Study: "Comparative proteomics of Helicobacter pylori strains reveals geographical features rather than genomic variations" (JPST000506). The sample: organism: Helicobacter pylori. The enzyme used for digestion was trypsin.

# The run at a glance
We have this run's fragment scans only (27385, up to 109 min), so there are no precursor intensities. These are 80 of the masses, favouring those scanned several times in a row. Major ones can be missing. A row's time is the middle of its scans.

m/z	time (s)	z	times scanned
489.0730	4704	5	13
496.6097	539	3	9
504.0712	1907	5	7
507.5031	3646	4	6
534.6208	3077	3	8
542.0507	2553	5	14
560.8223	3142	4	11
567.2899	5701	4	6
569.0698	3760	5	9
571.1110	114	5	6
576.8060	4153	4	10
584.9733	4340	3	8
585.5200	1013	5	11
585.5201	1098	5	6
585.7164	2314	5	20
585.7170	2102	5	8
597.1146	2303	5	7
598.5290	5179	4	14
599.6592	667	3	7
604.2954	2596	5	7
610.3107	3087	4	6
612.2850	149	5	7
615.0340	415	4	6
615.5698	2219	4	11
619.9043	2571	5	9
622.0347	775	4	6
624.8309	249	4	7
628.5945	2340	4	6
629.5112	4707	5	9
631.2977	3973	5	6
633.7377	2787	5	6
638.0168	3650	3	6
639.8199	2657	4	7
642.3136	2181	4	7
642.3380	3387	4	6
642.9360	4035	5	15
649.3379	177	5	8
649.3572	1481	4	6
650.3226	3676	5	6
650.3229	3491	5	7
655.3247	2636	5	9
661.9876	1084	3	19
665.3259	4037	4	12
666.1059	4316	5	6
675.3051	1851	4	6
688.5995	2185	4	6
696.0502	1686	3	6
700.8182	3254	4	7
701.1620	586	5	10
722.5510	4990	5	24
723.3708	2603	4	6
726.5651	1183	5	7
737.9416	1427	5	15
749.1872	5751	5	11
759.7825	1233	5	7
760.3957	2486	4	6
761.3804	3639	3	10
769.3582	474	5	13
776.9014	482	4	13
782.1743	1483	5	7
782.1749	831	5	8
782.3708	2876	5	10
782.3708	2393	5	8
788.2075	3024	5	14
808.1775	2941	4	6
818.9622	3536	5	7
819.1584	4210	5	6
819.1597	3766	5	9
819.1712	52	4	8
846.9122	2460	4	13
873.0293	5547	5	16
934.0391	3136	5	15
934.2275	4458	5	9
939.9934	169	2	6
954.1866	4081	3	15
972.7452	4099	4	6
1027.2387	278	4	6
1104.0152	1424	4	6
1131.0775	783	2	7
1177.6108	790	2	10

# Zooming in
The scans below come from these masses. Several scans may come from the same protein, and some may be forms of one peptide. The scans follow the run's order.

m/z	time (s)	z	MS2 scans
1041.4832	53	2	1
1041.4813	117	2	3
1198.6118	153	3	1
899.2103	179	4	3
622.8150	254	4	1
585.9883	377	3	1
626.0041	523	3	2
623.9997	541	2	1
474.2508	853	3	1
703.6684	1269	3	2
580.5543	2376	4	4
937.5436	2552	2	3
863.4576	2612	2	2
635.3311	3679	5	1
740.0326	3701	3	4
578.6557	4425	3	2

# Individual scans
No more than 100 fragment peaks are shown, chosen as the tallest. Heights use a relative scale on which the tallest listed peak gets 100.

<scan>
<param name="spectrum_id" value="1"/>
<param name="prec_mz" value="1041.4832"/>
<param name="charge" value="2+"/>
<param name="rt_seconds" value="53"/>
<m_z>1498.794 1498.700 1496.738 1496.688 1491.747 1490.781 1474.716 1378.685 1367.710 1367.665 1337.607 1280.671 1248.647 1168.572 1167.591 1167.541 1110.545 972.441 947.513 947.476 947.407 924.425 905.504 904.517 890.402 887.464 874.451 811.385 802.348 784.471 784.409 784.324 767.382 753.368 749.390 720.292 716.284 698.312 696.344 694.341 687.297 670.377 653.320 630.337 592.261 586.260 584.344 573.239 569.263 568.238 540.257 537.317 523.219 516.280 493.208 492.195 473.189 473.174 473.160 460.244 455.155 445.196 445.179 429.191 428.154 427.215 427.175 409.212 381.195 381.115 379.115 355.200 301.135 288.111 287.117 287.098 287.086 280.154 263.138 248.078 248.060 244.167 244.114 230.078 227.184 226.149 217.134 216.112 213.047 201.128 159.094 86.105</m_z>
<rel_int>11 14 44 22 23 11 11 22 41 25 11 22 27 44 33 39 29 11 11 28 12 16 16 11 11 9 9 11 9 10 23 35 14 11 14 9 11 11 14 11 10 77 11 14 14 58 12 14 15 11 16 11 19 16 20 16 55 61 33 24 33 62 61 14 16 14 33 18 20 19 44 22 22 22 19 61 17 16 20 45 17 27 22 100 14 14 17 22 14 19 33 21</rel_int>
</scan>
Best match: (cam)-DGGWIESIGYYNPLSEPK, likely
Source protein: Small ribosomal subunit protein bS16 (rpsP, P56023), if the peptide is right
Fragment ions: 230.078 -> b2; 670.377 -> y6; 473.174 -> b4; 287.098 -> b3; 586.260 -> b5; 1496.738 -> y13; 784.324 -> b7-H2O; 1167.591 -> y10; 159.094 -> imm. W; 1110.545 -> y9; 947.476 -> y8; 244.167 -> y2; 1367.665 -> y12; 460.244 -> y4; 784.409 -> y7; 355.200 -> y3-H2O; 1280.671 -> y11; 767.382 -> y7-NH3; 427.215 -> internal-PLSE; 972.441 -> b9; 802.348 -> b7

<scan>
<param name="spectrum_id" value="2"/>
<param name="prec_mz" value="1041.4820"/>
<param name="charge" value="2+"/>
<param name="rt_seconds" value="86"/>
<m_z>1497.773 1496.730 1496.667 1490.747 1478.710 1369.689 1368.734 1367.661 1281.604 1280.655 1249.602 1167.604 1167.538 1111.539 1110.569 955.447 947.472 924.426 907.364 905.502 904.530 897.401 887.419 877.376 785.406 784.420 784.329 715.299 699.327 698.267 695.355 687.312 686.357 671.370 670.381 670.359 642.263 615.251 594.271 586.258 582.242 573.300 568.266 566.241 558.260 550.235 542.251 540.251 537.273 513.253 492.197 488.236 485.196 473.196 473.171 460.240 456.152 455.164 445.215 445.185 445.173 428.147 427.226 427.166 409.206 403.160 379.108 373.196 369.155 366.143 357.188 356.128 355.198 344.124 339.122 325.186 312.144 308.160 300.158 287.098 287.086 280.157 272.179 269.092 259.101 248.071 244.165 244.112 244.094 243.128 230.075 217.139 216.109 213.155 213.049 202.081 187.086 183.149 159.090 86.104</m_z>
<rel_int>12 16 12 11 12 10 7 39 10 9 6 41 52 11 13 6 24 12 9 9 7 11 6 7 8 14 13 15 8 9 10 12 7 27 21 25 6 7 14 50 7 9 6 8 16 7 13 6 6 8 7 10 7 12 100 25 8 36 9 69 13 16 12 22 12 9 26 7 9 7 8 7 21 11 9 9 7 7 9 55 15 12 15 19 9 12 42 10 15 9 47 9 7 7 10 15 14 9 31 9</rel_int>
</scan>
Best match: (cam)-DGGWIESIGYYNPLSEPK, likely; or D(cam)GGWIESIGYYNPLSEPK, unlikely
Too few site-determining ions to place the modification firmly.
Source protein: Small ribosomal subunit protein bS16 (rpsP, P56023), if the peptide is right
Fragment ions under the best match: 473.171 -> b4; 445.185 -> a4; 287.098 -> b3; 586.258 -> b5; 230.075 -> b2; 244.165 -> y2; 1367.661 -> y12; 455.164 -> b4-H2O; 159.090 -> imm. W; 460.240 -> y4; 947.472 -> y8; 355.198 -> y3-H2O; 670.381 -> y6; 269.092 -> b3-H2O; 1496.730 -> y13; 202.081 -> a2; 715.299 -> b6; 784.420 -> y7; 784.329 -> b7-H2O; 1478.710 -> y13-H2O; 687.312 -> a6; 897.401 -> b8-H2O; 259.101 -> a3; 325.186 -> internal-NPL; 1280.655 -> y11; 357.188 -> internal-GWI

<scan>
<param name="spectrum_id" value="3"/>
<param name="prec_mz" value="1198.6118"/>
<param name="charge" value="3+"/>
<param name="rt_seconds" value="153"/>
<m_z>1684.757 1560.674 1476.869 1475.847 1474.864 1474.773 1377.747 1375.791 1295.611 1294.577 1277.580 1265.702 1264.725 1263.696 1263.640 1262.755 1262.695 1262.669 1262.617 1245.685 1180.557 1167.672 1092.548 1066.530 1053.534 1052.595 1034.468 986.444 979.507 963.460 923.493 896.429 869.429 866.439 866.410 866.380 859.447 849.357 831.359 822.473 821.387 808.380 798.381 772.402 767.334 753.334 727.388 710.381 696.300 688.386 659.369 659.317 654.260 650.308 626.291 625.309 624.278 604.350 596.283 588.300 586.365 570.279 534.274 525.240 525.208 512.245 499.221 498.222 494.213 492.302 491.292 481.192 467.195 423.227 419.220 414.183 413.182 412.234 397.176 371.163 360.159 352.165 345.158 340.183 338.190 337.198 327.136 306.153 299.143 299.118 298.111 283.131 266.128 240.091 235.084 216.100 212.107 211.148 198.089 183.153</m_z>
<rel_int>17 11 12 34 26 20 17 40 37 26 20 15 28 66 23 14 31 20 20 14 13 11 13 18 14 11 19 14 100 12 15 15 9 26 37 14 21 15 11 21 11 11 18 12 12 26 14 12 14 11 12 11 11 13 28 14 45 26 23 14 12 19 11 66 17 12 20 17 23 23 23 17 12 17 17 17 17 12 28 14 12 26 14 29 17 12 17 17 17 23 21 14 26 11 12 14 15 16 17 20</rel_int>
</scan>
Best match: VC(cam)HQVELISNNPNASQQSIVIPLETFALSASVK, probable
Source protein: Plasminogen-binding protein PgbB (pgbB, O25534)
Fragment ions: 979.507 -> b8; 1375.791 -> y13; 866.410 -> b7; 1262.695 -> y12; 626.291 -> internal-PNASQQ; 753.334 -> b6; 1474.864 -> y14; 491.292 -> y5; 822.473 -> y8; 1262.669 -> b23-H2O(2+); 1277.580 -> b11-NH3; 1066.530 -> b9; 896.429 -> b16(2+); 588.300 -> internal-PLETF; 1245.685 -> y12-NH3; 1180.557 -> b10; 586.365 -> y6-H2O; 688.386 -> y13(2+)

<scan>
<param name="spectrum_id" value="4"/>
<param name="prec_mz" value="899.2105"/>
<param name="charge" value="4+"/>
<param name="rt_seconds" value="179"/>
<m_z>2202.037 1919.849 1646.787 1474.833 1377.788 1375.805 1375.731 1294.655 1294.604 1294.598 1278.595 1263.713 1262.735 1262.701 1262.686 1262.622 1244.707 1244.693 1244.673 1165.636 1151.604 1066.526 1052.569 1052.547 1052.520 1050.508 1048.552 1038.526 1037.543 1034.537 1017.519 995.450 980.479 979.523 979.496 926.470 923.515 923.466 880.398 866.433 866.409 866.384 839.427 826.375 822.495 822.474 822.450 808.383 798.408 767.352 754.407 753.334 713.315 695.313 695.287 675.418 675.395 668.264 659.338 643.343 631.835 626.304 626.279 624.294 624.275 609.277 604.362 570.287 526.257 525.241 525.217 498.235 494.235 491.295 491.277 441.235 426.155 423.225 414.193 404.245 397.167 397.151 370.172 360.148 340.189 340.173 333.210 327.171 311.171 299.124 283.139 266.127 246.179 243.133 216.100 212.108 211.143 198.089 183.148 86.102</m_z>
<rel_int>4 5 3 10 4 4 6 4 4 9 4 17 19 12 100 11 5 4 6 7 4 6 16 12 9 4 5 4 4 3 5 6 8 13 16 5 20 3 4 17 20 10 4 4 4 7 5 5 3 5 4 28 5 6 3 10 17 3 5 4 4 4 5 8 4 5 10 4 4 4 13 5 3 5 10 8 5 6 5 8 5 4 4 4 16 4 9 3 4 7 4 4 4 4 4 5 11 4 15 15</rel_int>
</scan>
The same neutral mass as scan 3, in a different charge state and at about the same time. Recurring here: that scan's b6, b7, b8, b9, y8, y12, y13 and y14.
Best match: VC(cam)HQVELISNNPNASQQSIVIPLETFALSASVK, confident
Source protein: Plasminogen-binding protein PgbB (pgbB, O25534)
Fragment ions: 753.334 -> b6; 923.515 -> y9; 866.409 -> b7; 675.395 -> y7; 1263.713 -> y12 13C; 979.496 -> b8; 1052.569 -> y10; 525.217 -> b4; 1262.701 -> y12; 1262.622 -> b23-H2O(2+); 491.277 -> y5; 1474.833 -> y14; 604.362 -> y6; 333.210 -> y3; 624.294 -> b5; 404.245 -> y4; 1165.636 -> y11; 822.474 -> y8; 1066.526 -> b9; 995.450 -> b18-NH3(2+); 397.167 -> b3; 426.155 -> internal-C(cam)HQ; 659.338 -> internal-PLETFA; 1919.849 -> b17; 2202.037 -> b20-NH3; 1294.604 -> b11; 246.179 -> y2; 1375.805 -> y13; 283.139 -> internal-PNA; 370.172 -> internal-PNAS; 1038.526 -> a9; 1244.693 -> y12-H2O; 494.235 -> internal-HQVE; 1646.787 -> b15-NH3; 1034.537 -> y10-H2O

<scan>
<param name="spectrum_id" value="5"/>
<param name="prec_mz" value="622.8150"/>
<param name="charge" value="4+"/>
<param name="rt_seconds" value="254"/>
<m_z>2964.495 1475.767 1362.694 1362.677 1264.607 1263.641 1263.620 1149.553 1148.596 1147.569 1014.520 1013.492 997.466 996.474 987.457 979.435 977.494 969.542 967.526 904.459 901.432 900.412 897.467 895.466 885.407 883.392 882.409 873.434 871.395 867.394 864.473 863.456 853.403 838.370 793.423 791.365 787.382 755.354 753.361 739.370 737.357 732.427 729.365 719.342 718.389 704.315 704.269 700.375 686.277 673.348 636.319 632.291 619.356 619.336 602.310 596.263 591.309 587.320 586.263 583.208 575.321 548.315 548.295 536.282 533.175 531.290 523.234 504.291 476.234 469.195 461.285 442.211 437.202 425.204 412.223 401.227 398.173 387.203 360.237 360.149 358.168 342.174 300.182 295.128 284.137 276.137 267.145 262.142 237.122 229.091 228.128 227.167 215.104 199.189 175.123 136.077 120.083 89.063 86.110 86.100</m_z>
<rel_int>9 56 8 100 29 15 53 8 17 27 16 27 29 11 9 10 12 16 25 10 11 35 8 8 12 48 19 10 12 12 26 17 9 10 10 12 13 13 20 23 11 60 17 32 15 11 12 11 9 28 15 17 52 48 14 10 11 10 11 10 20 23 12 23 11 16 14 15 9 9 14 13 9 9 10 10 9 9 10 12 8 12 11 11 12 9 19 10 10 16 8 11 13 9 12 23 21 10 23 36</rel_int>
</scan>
Best match: FFNNITYLIVDGNNMIASTGKR, possible; or FFNNITYIIVDGNNMIASTGKR, possible
Leucine and isoleucine cannot be told apart here.
Source protein: Plasminogen-binding protein PgbB (pgbB, O25534)
Fragment ions under the best match: 1362.677 -> y13; 732.427 -> y7; 1475.767 -> y14; 1263.620 -> y12; 619.356 -> y6; 883.392 -> b7-NH3; 900.412 -> b7; 719.342 -> b6-H2O; 1013.492 -> b8; 136.077 -> imm. Y; 548.315 -> y5; 120.083 -> imm. F; 882.409 -> b7-H2O; 267.145 -> a2; 1148.596 -> y11; 531.290 -> y5-NH3; 636.319 -> b5; 461.285 -> y4; 523.234 -> b4; 737.357 -> b6; 996.474 -> b8-NH3; 360.237 -> y3

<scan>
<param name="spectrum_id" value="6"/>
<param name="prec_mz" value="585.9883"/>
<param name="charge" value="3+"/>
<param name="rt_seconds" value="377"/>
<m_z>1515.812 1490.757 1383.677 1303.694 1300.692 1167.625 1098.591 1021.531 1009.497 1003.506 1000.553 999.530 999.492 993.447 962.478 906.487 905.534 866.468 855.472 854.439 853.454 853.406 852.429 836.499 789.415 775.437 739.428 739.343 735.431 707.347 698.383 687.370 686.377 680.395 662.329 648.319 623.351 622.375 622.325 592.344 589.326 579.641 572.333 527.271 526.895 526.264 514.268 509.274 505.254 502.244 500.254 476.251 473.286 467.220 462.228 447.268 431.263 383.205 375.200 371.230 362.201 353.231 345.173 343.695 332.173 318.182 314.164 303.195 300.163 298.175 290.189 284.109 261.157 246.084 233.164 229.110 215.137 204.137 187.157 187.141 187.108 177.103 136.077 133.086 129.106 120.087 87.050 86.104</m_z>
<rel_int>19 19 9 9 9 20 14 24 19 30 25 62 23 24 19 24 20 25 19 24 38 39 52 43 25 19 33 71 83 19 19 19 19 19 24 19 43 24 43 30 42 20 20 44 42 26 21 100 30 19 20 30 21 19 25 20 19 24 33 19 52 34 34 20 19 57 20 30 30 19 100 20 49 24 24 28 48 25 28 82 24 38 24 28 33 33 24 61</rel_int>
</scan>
Best match: TIFLNPAYTILFQSK, confident
Source protein: GSP synthase (Q5EDD8)
Fragment ions: 509.274 -> y4; 735.431 -> y6; 187.141 -> a2; 999.530 -> y8; 362.201 -> b3; 215.137 -> b2; 527.271 -> y9-NH3(2+); 589.326 -> b5; 345.173 -> y3-NH3; 375.200 -> internal-FLN; 1003.506 -> b9-H2O; 136.077 -> imm. Y; 1021.531 -> b9; 1167.625 -> y10; 686.377 -> b6

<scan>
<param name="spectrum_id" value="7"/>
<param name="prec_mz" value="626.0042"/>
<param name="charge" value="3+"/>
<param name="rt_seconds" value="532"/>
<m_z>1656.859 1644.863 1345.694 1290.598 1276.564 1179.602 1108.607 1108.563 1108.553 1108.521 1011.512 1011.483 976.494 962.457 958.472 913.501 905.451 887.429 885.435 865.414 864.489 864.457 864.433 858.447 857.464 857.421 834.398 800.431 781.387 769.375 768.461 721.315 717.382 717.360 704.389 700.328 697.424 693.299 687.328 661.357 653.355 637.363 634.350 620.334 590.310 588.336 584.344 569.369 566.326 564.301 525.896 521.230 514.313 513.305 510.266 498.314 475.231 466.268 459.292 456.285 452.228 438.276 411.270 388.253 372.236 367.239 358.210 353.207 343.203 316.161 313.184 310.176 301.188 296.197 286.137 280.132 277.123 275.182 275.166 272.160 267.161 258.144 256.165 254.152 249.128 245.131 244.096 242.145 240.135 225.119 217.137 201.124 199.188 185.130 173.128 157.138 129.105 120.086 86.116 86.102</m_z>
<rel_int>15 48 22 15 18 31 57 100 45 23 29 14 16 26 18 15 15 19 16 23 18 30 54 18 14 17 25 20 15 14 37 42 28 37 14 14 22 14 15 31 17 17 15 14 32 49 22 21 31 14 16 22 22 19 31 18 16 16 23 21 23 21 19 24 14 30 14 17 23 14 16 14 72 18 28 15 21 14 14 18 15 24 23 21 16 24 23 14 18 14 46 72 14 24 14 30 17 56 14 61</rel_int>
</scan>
Best match: ALASLLQAPFFEEALQK, possible; or ALASLIQAPFFEEALQK, possible
Leucine and isoleucine cannot be told apart here.
Source protein: Ribosomal RNA small subunit methyltransferase A (rsmA, A0AB36S2E4)
Fragment ions under the best match: 1108.563 -> y9; 588.336 -> y5; 721.315 -> internal-PFFEEA; 768.461 -> b8; 590.310 -> y10(2+); 1179.602 -> y10; 864.457 -> y7; 1011.512 -> y8; 717.382 -> y6; 185.130 -> b2; 388.253 -> y3; 258.144 -> y2-NH3; 459.292 -> y4; 256.165 -> b3; 343.203 -> b4; 697.424 -> b7; 254.152 -> internal-LAS-H2O; 438.276 -> b5-H2O; 456.285 -> b5; 569.369 -> b6; 272.160 -> internal-LAS; 313.184 -> internal-LQA; 620.334 -> precursor-NH3(3+); 275.166 -> y2

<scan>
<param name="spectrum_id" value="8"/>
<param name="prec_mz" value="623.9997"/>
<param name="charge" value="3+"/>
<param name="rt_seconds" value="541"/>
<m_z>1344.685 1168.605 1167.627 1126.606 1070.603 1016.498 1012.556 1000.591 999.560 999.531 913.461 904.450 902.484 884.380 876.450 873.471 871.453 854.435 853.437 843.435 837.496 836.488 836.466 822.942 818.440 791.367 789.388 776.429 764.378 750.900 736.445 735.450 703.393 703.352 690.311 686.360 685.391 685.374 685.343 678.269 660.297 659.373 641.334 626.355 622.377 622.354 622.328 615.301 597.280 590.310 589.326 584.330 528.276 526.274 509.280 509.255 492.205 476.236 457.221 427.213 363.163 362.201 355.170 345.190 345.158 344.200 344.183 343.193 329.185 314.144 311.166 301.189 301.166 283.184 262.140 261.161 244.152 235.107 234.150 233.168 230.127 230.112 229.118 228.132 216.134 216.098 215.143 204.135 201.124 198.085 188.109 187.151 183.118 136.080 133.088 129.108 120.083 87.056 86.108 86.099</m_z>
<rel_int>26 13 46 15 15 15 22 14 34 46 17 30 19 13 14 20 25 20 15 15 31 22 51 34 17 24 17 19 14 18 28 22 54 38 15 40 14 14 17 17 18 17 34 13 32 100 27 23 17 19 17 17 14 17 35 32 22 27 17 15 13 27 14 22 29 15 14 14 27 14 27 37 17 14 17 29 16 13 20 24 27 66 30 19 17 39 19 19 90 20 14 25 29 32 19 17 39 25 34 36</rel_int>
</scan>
Best match: NTIFLNPAYTILFQSK, confident
Source protein: GSP synthase (Q5EDD8)
Fragment ions: 622.354 -> y5; 1167.627 -> y10; 686.360 -> b6-NH3; 216.098 -> b2; 120.083 -> imm. F; 301.189 -> a3; 86.099 -> imm. L/I; 509.280 -> y4; 999.560 -> y8; 641.334 -> y11(2+); 311.166 -> b3-H2O; 329.185 -> b3; 362.201 -> y3; 87.056 -> a1; 871.453 -> b8; 735.450 -> y6; 836.488 -> y7; 198.085 -> b2-H2O; 854.435 -> b8-NH3; 659.373 -> internal-PAYTIL; 589.326 -> b5; 216.134 -> y2-H2O; 584.330 -> y10(2+); 1070.603 -> y9; 685.374 -> b6-H2O

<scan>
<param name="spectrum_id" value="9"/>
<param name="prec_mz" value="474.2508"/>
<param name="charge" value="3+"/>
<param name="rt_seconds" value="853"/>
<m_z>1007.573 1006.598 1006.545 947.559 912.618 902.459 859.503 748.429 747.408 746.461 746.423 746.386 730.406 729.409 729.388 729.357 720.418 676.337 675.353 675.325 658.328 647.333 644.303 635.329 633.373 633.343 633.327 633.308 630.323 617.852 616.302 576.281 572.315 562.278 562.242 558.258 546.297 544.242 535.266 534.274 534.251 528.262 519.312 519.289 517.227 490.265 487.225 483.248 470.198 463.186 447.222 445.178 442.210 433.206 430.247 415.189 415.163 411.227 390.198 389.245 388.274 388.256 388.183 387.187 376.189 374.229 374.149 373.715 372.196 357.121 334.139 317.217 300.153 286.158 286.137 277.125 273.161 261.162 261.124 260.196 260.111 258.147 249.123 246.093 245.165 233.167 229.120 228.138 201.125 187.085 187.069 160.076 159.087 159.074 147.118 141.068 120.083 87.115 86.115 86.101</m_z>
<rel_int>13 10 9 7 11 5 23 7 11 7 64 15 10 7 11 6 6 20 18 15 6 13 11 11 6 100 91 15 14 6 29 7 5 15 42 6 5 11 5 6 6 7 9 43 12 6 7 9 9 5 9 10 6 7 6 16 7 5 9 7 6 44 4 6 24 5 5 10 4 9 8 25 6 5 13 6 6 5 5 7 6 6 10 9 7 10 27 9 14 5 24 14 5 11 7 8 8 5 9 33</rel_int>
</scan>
Best match: GEVEFILNMAGLK, confident
Source protein: Helix-turn-helix domain-containing protein (C2R72_04895, A0A2T6VHI6)
Fragment ions: 633.343 -> y6; 746.423 -> y7; 388.256 -> y4; 519.289 -> y5; 562.242 -> b5; 616.302 -> y6-NH3; 317.217 -> y3; 187.069 -> b2; 376.189 -> internal-VEF; 859.503 -> y8; 415.189 -> b4; 675.325 -> b6; 286.137 -> b3; 159.074 -> a2; 544.242 -> b5-H2O; 729.388 -> y7-NH3; 373.715 -> y7(2+); 390.198 -> internal-EFI; 120.083 -> imm. F; 260.196 -> y2; 387.187 -> a4; 617.852 -> y11(2+); 258.147 -> a3; 534.251 -> a5; 374.149 -> internal-NMAG; 902.459 -> b8

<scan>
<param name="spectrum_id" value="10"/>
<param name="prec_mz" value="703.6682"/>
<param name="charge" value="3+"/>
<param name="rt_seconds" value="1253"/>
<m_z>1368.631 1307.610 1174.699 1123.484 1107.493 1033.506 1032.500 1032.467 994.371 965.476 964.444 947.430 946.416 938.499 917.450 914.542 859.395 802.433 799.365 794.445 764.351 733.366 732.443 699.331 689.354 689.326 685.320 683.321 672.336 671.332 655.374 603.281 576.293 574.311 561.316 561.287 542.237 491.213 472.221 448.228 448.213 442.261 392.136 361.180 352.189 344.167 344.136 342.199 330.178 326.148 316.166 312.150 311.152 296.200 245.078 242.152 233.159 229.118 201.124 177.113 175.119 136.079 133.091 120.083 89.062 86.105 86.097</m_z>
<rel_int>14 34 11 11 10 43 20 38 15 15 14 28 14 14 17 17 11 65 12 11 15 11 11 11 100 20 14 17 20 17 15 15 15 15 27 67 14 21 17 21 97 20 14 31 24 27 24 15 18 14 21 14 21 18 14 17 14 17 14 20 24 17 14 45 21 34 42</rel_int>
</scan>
Best match: LSLQMDEFLDDLQLSGER, confident
Source protein: ToxR-activated gene (TagE) (BCM300_01588, A0A238GXD2)
Fragment ions: 689.354 -> y6; 448.213 -> y4; 802.433 -> y7; 120.083 -> imm. F; 86.097 -> imm. L/I; 361.180 -> y3; 947.430 -> b8-NH3; 175.119 -> y1; 491.213 -> internal-FLDD; 442.261 -> b4; 672.336 -> y6-NH3; 1032.500 -> y9; 296.200 -> b3-H2O; 201.124 -> b2; 946.416 -> b8-H2O; 964.444 -> b8; 799.365 -> b7-H2O

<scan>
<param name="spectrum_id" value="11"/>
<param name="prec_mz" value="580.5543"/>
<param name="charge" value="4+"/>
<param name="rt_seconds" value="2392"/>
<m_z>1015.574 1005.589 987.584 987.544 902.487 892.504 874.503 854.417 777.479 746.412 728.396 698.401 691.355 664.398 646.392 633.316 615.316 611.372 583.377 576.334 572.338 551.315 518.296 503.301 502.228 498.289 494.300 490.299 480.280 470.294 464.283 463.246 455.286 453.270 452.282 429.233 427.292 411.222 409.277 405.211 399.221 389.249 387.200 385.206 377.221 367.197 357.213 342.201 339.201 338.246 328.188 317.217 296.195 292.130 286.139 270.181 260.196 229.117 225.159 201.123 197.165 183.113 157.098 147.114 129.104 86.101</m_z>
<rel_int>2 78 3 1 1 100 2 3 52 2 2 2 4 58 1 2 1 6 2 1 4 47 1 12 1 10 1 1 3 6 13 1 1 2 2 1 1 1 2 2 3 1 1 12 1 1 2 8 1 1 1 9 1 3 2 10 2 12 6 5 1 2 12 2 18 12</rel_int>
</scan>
Best match: GNLLAVVLADNSANLYDITSQK, possible
Source protein: Plasminogen-binding protein PgbB (pgbB, O25534), if the peptide is right
Fragment ions: 551.315 -> b6-NH3; 691.355 -> y6; 854.417 -> y7; 147.114 -> y1; 463.246 -> y4; 576.334 -> y5

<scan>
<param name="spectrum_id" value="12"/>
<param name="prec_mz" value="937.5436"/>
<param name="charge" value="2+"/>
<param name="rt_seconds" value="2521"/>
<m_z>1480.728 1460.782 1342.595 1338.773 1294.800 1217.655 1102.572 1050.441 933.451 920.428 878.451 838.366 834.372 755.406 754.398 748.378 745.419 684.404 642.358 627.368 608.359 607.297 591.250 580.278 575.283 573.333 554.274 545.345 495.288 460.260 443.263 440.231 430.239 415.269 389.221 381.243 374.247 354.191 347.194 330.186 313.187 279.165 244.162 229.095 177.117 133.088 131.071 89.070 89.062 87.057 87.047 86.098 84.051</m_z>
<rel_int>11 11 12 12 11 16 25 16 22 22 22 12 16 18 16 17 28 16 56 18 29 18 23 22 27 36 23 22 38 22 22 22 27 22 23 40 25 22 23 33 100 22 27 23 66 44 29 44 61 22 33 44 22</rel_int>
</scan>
Best match: unidentified

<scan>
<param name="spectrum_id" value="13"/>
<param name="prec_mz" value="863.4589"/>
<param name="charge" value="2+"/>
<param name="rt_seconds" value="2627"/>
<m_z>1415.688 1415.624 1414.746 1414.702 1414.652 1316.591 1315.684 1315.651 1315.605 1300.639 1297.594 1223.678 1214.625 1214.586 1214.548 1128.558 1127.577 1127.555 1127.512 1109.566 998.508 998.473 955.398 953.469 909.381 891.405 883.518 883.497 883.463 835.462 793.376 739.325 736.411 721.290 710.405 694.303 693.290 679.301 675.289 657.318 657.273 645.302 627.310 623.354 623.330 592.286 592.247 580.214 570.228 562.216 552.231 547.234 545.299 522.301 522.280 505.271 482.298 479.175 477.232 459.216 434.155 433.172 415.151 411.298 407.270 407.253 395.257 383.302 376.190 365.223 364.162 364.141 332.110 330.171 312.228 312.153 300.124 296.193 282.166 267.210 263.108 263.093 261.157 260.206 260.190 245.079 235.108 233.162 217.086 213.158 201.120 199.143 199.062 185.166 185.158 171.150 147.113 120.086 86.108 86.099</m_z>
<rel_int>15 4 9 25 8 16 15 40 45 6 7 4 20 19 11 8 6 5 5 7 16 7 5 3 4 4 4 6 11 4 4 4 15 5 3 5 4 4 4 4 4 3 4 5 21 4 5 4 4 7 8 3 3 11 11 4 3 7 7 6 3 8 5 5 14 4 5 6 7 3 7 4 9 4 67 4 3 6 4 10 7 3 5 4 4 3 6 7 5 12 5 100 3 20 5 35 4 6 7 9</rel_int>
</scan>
Best match: VVLVTSEDFLTDFLK, confident
Source protein: Chromosomal replication initiator protein DnaA (dnaA, O26057)
Fragment ions: 199.143 -> b2; 312.228 -> b3; 1315.651 -> y11; 171.150 -> a2; 1414.702 -> y12; 623.330 -> y5; 185.166 -> internal-VL-CO; 1214.586 -> y10; 998.508 -> y8; 736.411 -> y6; 407.270 -> y3; 213.158 -> internal-VL; 522.301 -> y4; 332.110 -> internal-SED; 477.232 -> internal-DFLT; 479.175 -> internal-SEDF; 1109.566 -> y9-H2O; 383.302 -> a4; 883.497 -> y7; 1127.555 -> y9; 411.298 -> b4; 147.113 -> y1; 505.271 -> y4-NH3; 710.405 -> b7-H2O; 245.079 -> internal-ED

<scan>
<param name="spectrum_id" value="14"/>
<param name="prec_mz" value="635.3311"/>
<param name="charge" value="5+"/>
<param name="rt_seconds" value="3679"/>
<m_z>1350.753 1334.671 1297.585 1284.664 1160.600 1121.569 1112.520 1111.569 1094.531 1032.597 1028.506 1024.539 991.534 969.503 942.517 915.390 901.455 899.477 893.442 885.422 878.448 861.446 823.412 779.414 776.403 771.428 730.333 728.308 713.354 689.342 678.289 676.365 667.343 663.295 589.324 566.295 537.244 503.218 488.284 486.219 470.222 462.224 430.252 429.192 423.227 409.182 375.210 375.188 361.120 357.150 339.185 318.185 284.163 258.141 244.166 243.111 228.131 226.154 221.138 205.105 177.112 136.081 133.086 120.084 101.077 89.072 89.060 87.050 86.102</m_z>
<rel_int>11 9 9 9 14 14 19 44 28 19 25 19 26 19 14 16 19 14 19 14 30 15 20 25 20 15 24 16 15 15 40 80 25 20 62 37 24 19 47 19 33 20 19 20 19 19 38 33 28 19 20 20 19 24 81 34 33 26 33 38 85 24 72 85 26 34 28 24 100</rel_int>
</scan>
Best match: INQNLFLQGLRDKYNALYGQFSTLMPK, probable
Source protein: Uncharacterized protein (CV728_00380, A0A0B2EVQ1)
Fragment ions: 244.166 -> y2; 676.365 -> y6; 589.324 -> y5; 488.284 -> y4; 1111.569 -> b19(2+); 375.210 -> y3; 566.295 -> b5-NH3; 228.131 -> b2; 226.154 -> y2-H2O; 713.354 -> b6-NH3; 1284.664 -> y11; 1334.671 -> b23-NH3(2+)

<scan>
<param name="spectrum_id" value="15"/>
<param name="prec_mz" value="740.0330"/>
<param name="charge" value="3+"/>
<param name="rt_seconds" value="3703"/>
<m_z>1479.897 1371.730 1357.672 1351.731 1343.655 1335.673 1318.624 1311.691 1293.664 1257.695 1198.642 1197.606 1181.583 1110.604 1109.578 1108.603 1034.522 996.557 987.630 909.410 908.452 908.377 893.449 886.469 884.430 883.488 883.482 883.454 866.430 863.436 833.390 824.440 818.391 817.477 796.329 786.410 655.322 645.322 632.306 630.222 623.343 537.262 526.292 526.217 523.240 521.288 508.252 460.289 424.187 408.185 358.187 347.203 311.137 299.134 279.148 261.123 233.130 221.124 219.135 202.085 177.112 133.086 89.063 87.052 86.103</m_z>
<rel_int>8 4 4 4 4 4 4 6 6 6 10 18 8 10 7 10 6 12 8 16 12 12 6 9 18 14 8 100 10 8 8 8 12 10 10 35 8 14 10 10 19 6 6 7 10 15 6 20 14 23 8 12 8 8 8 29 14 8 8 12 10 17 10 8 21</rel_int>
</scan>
Best match: EEEPYFLISNLPYYIATR, probable
Source protein: Ribosomal RNA small subunit methyltransferase A (rsmA, A0AB36S2E4)
Fragment ions: 883.454 -> y7; 786.410 -> y6; 460.289 -> y4; 623.343 -> y5; 1197.606 -> y10; 424.187 -> internal-PYY; 347.203 -> y3; 996.557 -> y8; 1110.604 -> y9; 866.430 -> y7-NH3; 1293.664 -> y11-NH3; 1318.624 -> b11-NH3; 1335.673 -> b11

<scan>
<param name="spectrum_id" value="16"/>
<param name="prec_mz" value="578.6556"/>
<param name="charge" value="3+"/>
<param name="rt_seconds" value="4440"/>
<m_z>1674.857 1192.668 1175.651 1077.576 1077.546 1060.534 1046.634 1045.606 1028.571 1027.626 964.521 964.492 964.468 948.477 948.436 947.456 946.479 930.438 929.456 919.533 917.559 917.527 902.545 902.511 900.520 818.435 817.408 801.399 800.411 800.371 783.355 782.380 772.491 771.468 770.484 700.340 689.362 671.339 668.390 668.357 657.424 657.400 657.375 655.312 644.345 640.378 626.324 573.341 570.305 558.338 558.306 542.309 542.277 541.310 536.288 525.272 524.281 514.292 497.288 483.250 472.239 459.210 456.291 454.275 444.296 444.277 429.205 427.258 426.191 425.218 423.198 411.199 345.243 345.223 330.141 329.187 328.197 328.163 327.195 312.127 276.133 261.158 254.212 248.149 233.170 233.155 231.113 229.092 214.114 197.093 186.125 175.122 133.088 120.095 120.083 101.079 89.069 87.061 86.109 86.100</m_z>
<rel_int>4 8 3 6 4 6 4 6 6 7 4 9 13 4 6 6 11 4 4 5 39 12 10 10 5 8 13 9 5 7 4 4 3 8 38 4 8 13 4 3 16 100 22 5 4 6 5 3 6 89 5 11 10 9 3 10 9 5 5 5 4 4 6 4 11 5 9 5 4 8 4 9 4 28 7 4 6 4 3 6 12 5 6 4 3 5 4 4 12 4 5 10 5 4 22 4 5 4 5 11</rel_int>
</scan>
Best match: VNNTIFQFLVNVGIR, confident
Source protein: a variant or close relative of Outer membrane protein (F7218_02955, A0A7K1NZG1)
Fragment ions: 657.400 -> y6; 558.338 -> y5; 917.559 -> y8; 770.484 -> y7; 345.223 -> y3; 120.083 -> imm. F; 817.408 -> b7; 671.339 -> b6-H2O; 276.133 -> internal-FQ; 444.296 -> y4; 946.479 -> b8-H2O; 175.122 -> y1; 525.272 -> b5-NH3; 411.199 -> b4-H2O; 541.310 -> y5-NH3; 964.492 -> b8; 429.205 -> b4; 524.281 -> b5-H2O; 689.362 -> b6; 1192.668 -> y10; 330.141 -> internal-NNT; 1060.534 -> b9-NH3; 1077.576 -> b9; 640.378 -> y6-NH3; 328.197 -> y3-NH3; 947.456 -> b8-NH3; 1045.606 -> y9; 1028.571 -> y9-NH3; 186.125 -> a2; 261.158 -> internal-IF; 427.258 -> y4-NH3; 900.520 -> y8-NH3; 229.092 -> internal-NN; 197.093 -> b2-NH3; 328.163 -> b3; 1175.651 -> y10-NH3; 536.288 -> internal-IFQF

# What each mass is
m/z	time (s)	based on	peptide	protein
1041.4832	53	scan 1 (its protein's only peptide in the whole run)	(cam)-DGGWIESIGYYNPLSEPK (uncertain)	rpsP, if the peptide is right (rests on one peptide)
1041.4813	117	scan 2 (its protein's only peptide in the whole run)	(cam)-DGGWIESIGYYNPLSEPK (uncertain)	rpsP, if the peptide is right (rests on one peptide)
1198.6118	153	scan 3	VC(cam)HQVELISNNPNASQQSIVIPLETFALSASVK	pgbB
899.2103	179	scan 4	VC(cam)HQVELISNNPNASQQSIVIPLETFALSASVK	pgbB
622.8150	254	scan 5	FFNNITYLIVDGNNMIASTGKR (I or L uncertain)	pgbB
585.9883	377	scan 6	TIFLNPAYTILFQSK	GSP synthase (Q5EDD8)
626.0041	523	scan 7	ALASLLQAPFFEEALQK (I or L uncertain)	rsmA
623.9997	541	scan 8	NTIFLNPAYTILFQSK	GSP synthase (Q5EDD8)
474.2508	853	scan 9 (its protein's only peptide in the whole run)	GEVEFILNMAGLK	Helix-turn-helix domain-containing protein (A0A2T6VHI6) (rests on one peptide)
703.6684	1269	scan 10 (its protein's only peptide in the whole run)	LSLQMDEFLDDLQLSGER	ToxR-activated gene (TagE) (A0A238GXD2) (rests on one peptide)
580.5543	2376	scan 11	GNLLAVVLADNSANLYDITSQK (uncertain)	pgbB, if the peptide is right
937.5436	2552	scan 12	unlabelled	-
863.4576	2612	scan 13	VVLVTSEDFLTDFLK	dnaA
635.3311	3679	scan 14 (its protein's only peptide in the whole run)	INQNLFLQGLRDKYNALYGQFSTLMPK	Uncharacterized protein (A0A0B2EVQ1) (rests on one peptide)
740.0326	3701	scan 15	EEEPYFLISNLPYYIATR	rsmA
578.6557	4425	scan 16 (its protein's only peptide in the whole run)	VNNTIFQFLVNVGIR	a variant or close relative of Outer membrane protein (A0A7K1NZG1) (rests on one peptide)

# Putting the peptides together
- Scans 3, 4 and 5: 2 peptides of Plasminogen-binding protein PgbB (pgbB, O25534). These scans cover residues 129-161 and 242-263 of its 542 residues. Scan 11 may belong here too.
- Scans 6 and 8: 2 peptides of GSP synthase (Q5EDD8). These scans cover residues 261-276 of its 390 residues.
- Scans 7 and 15: 2 peptides of Ribosomal RNA small subunit methyltransferase A (rsmA, A0AB36S2E4). These scans cover residues 92-109 and 187-203 of its 271 residues.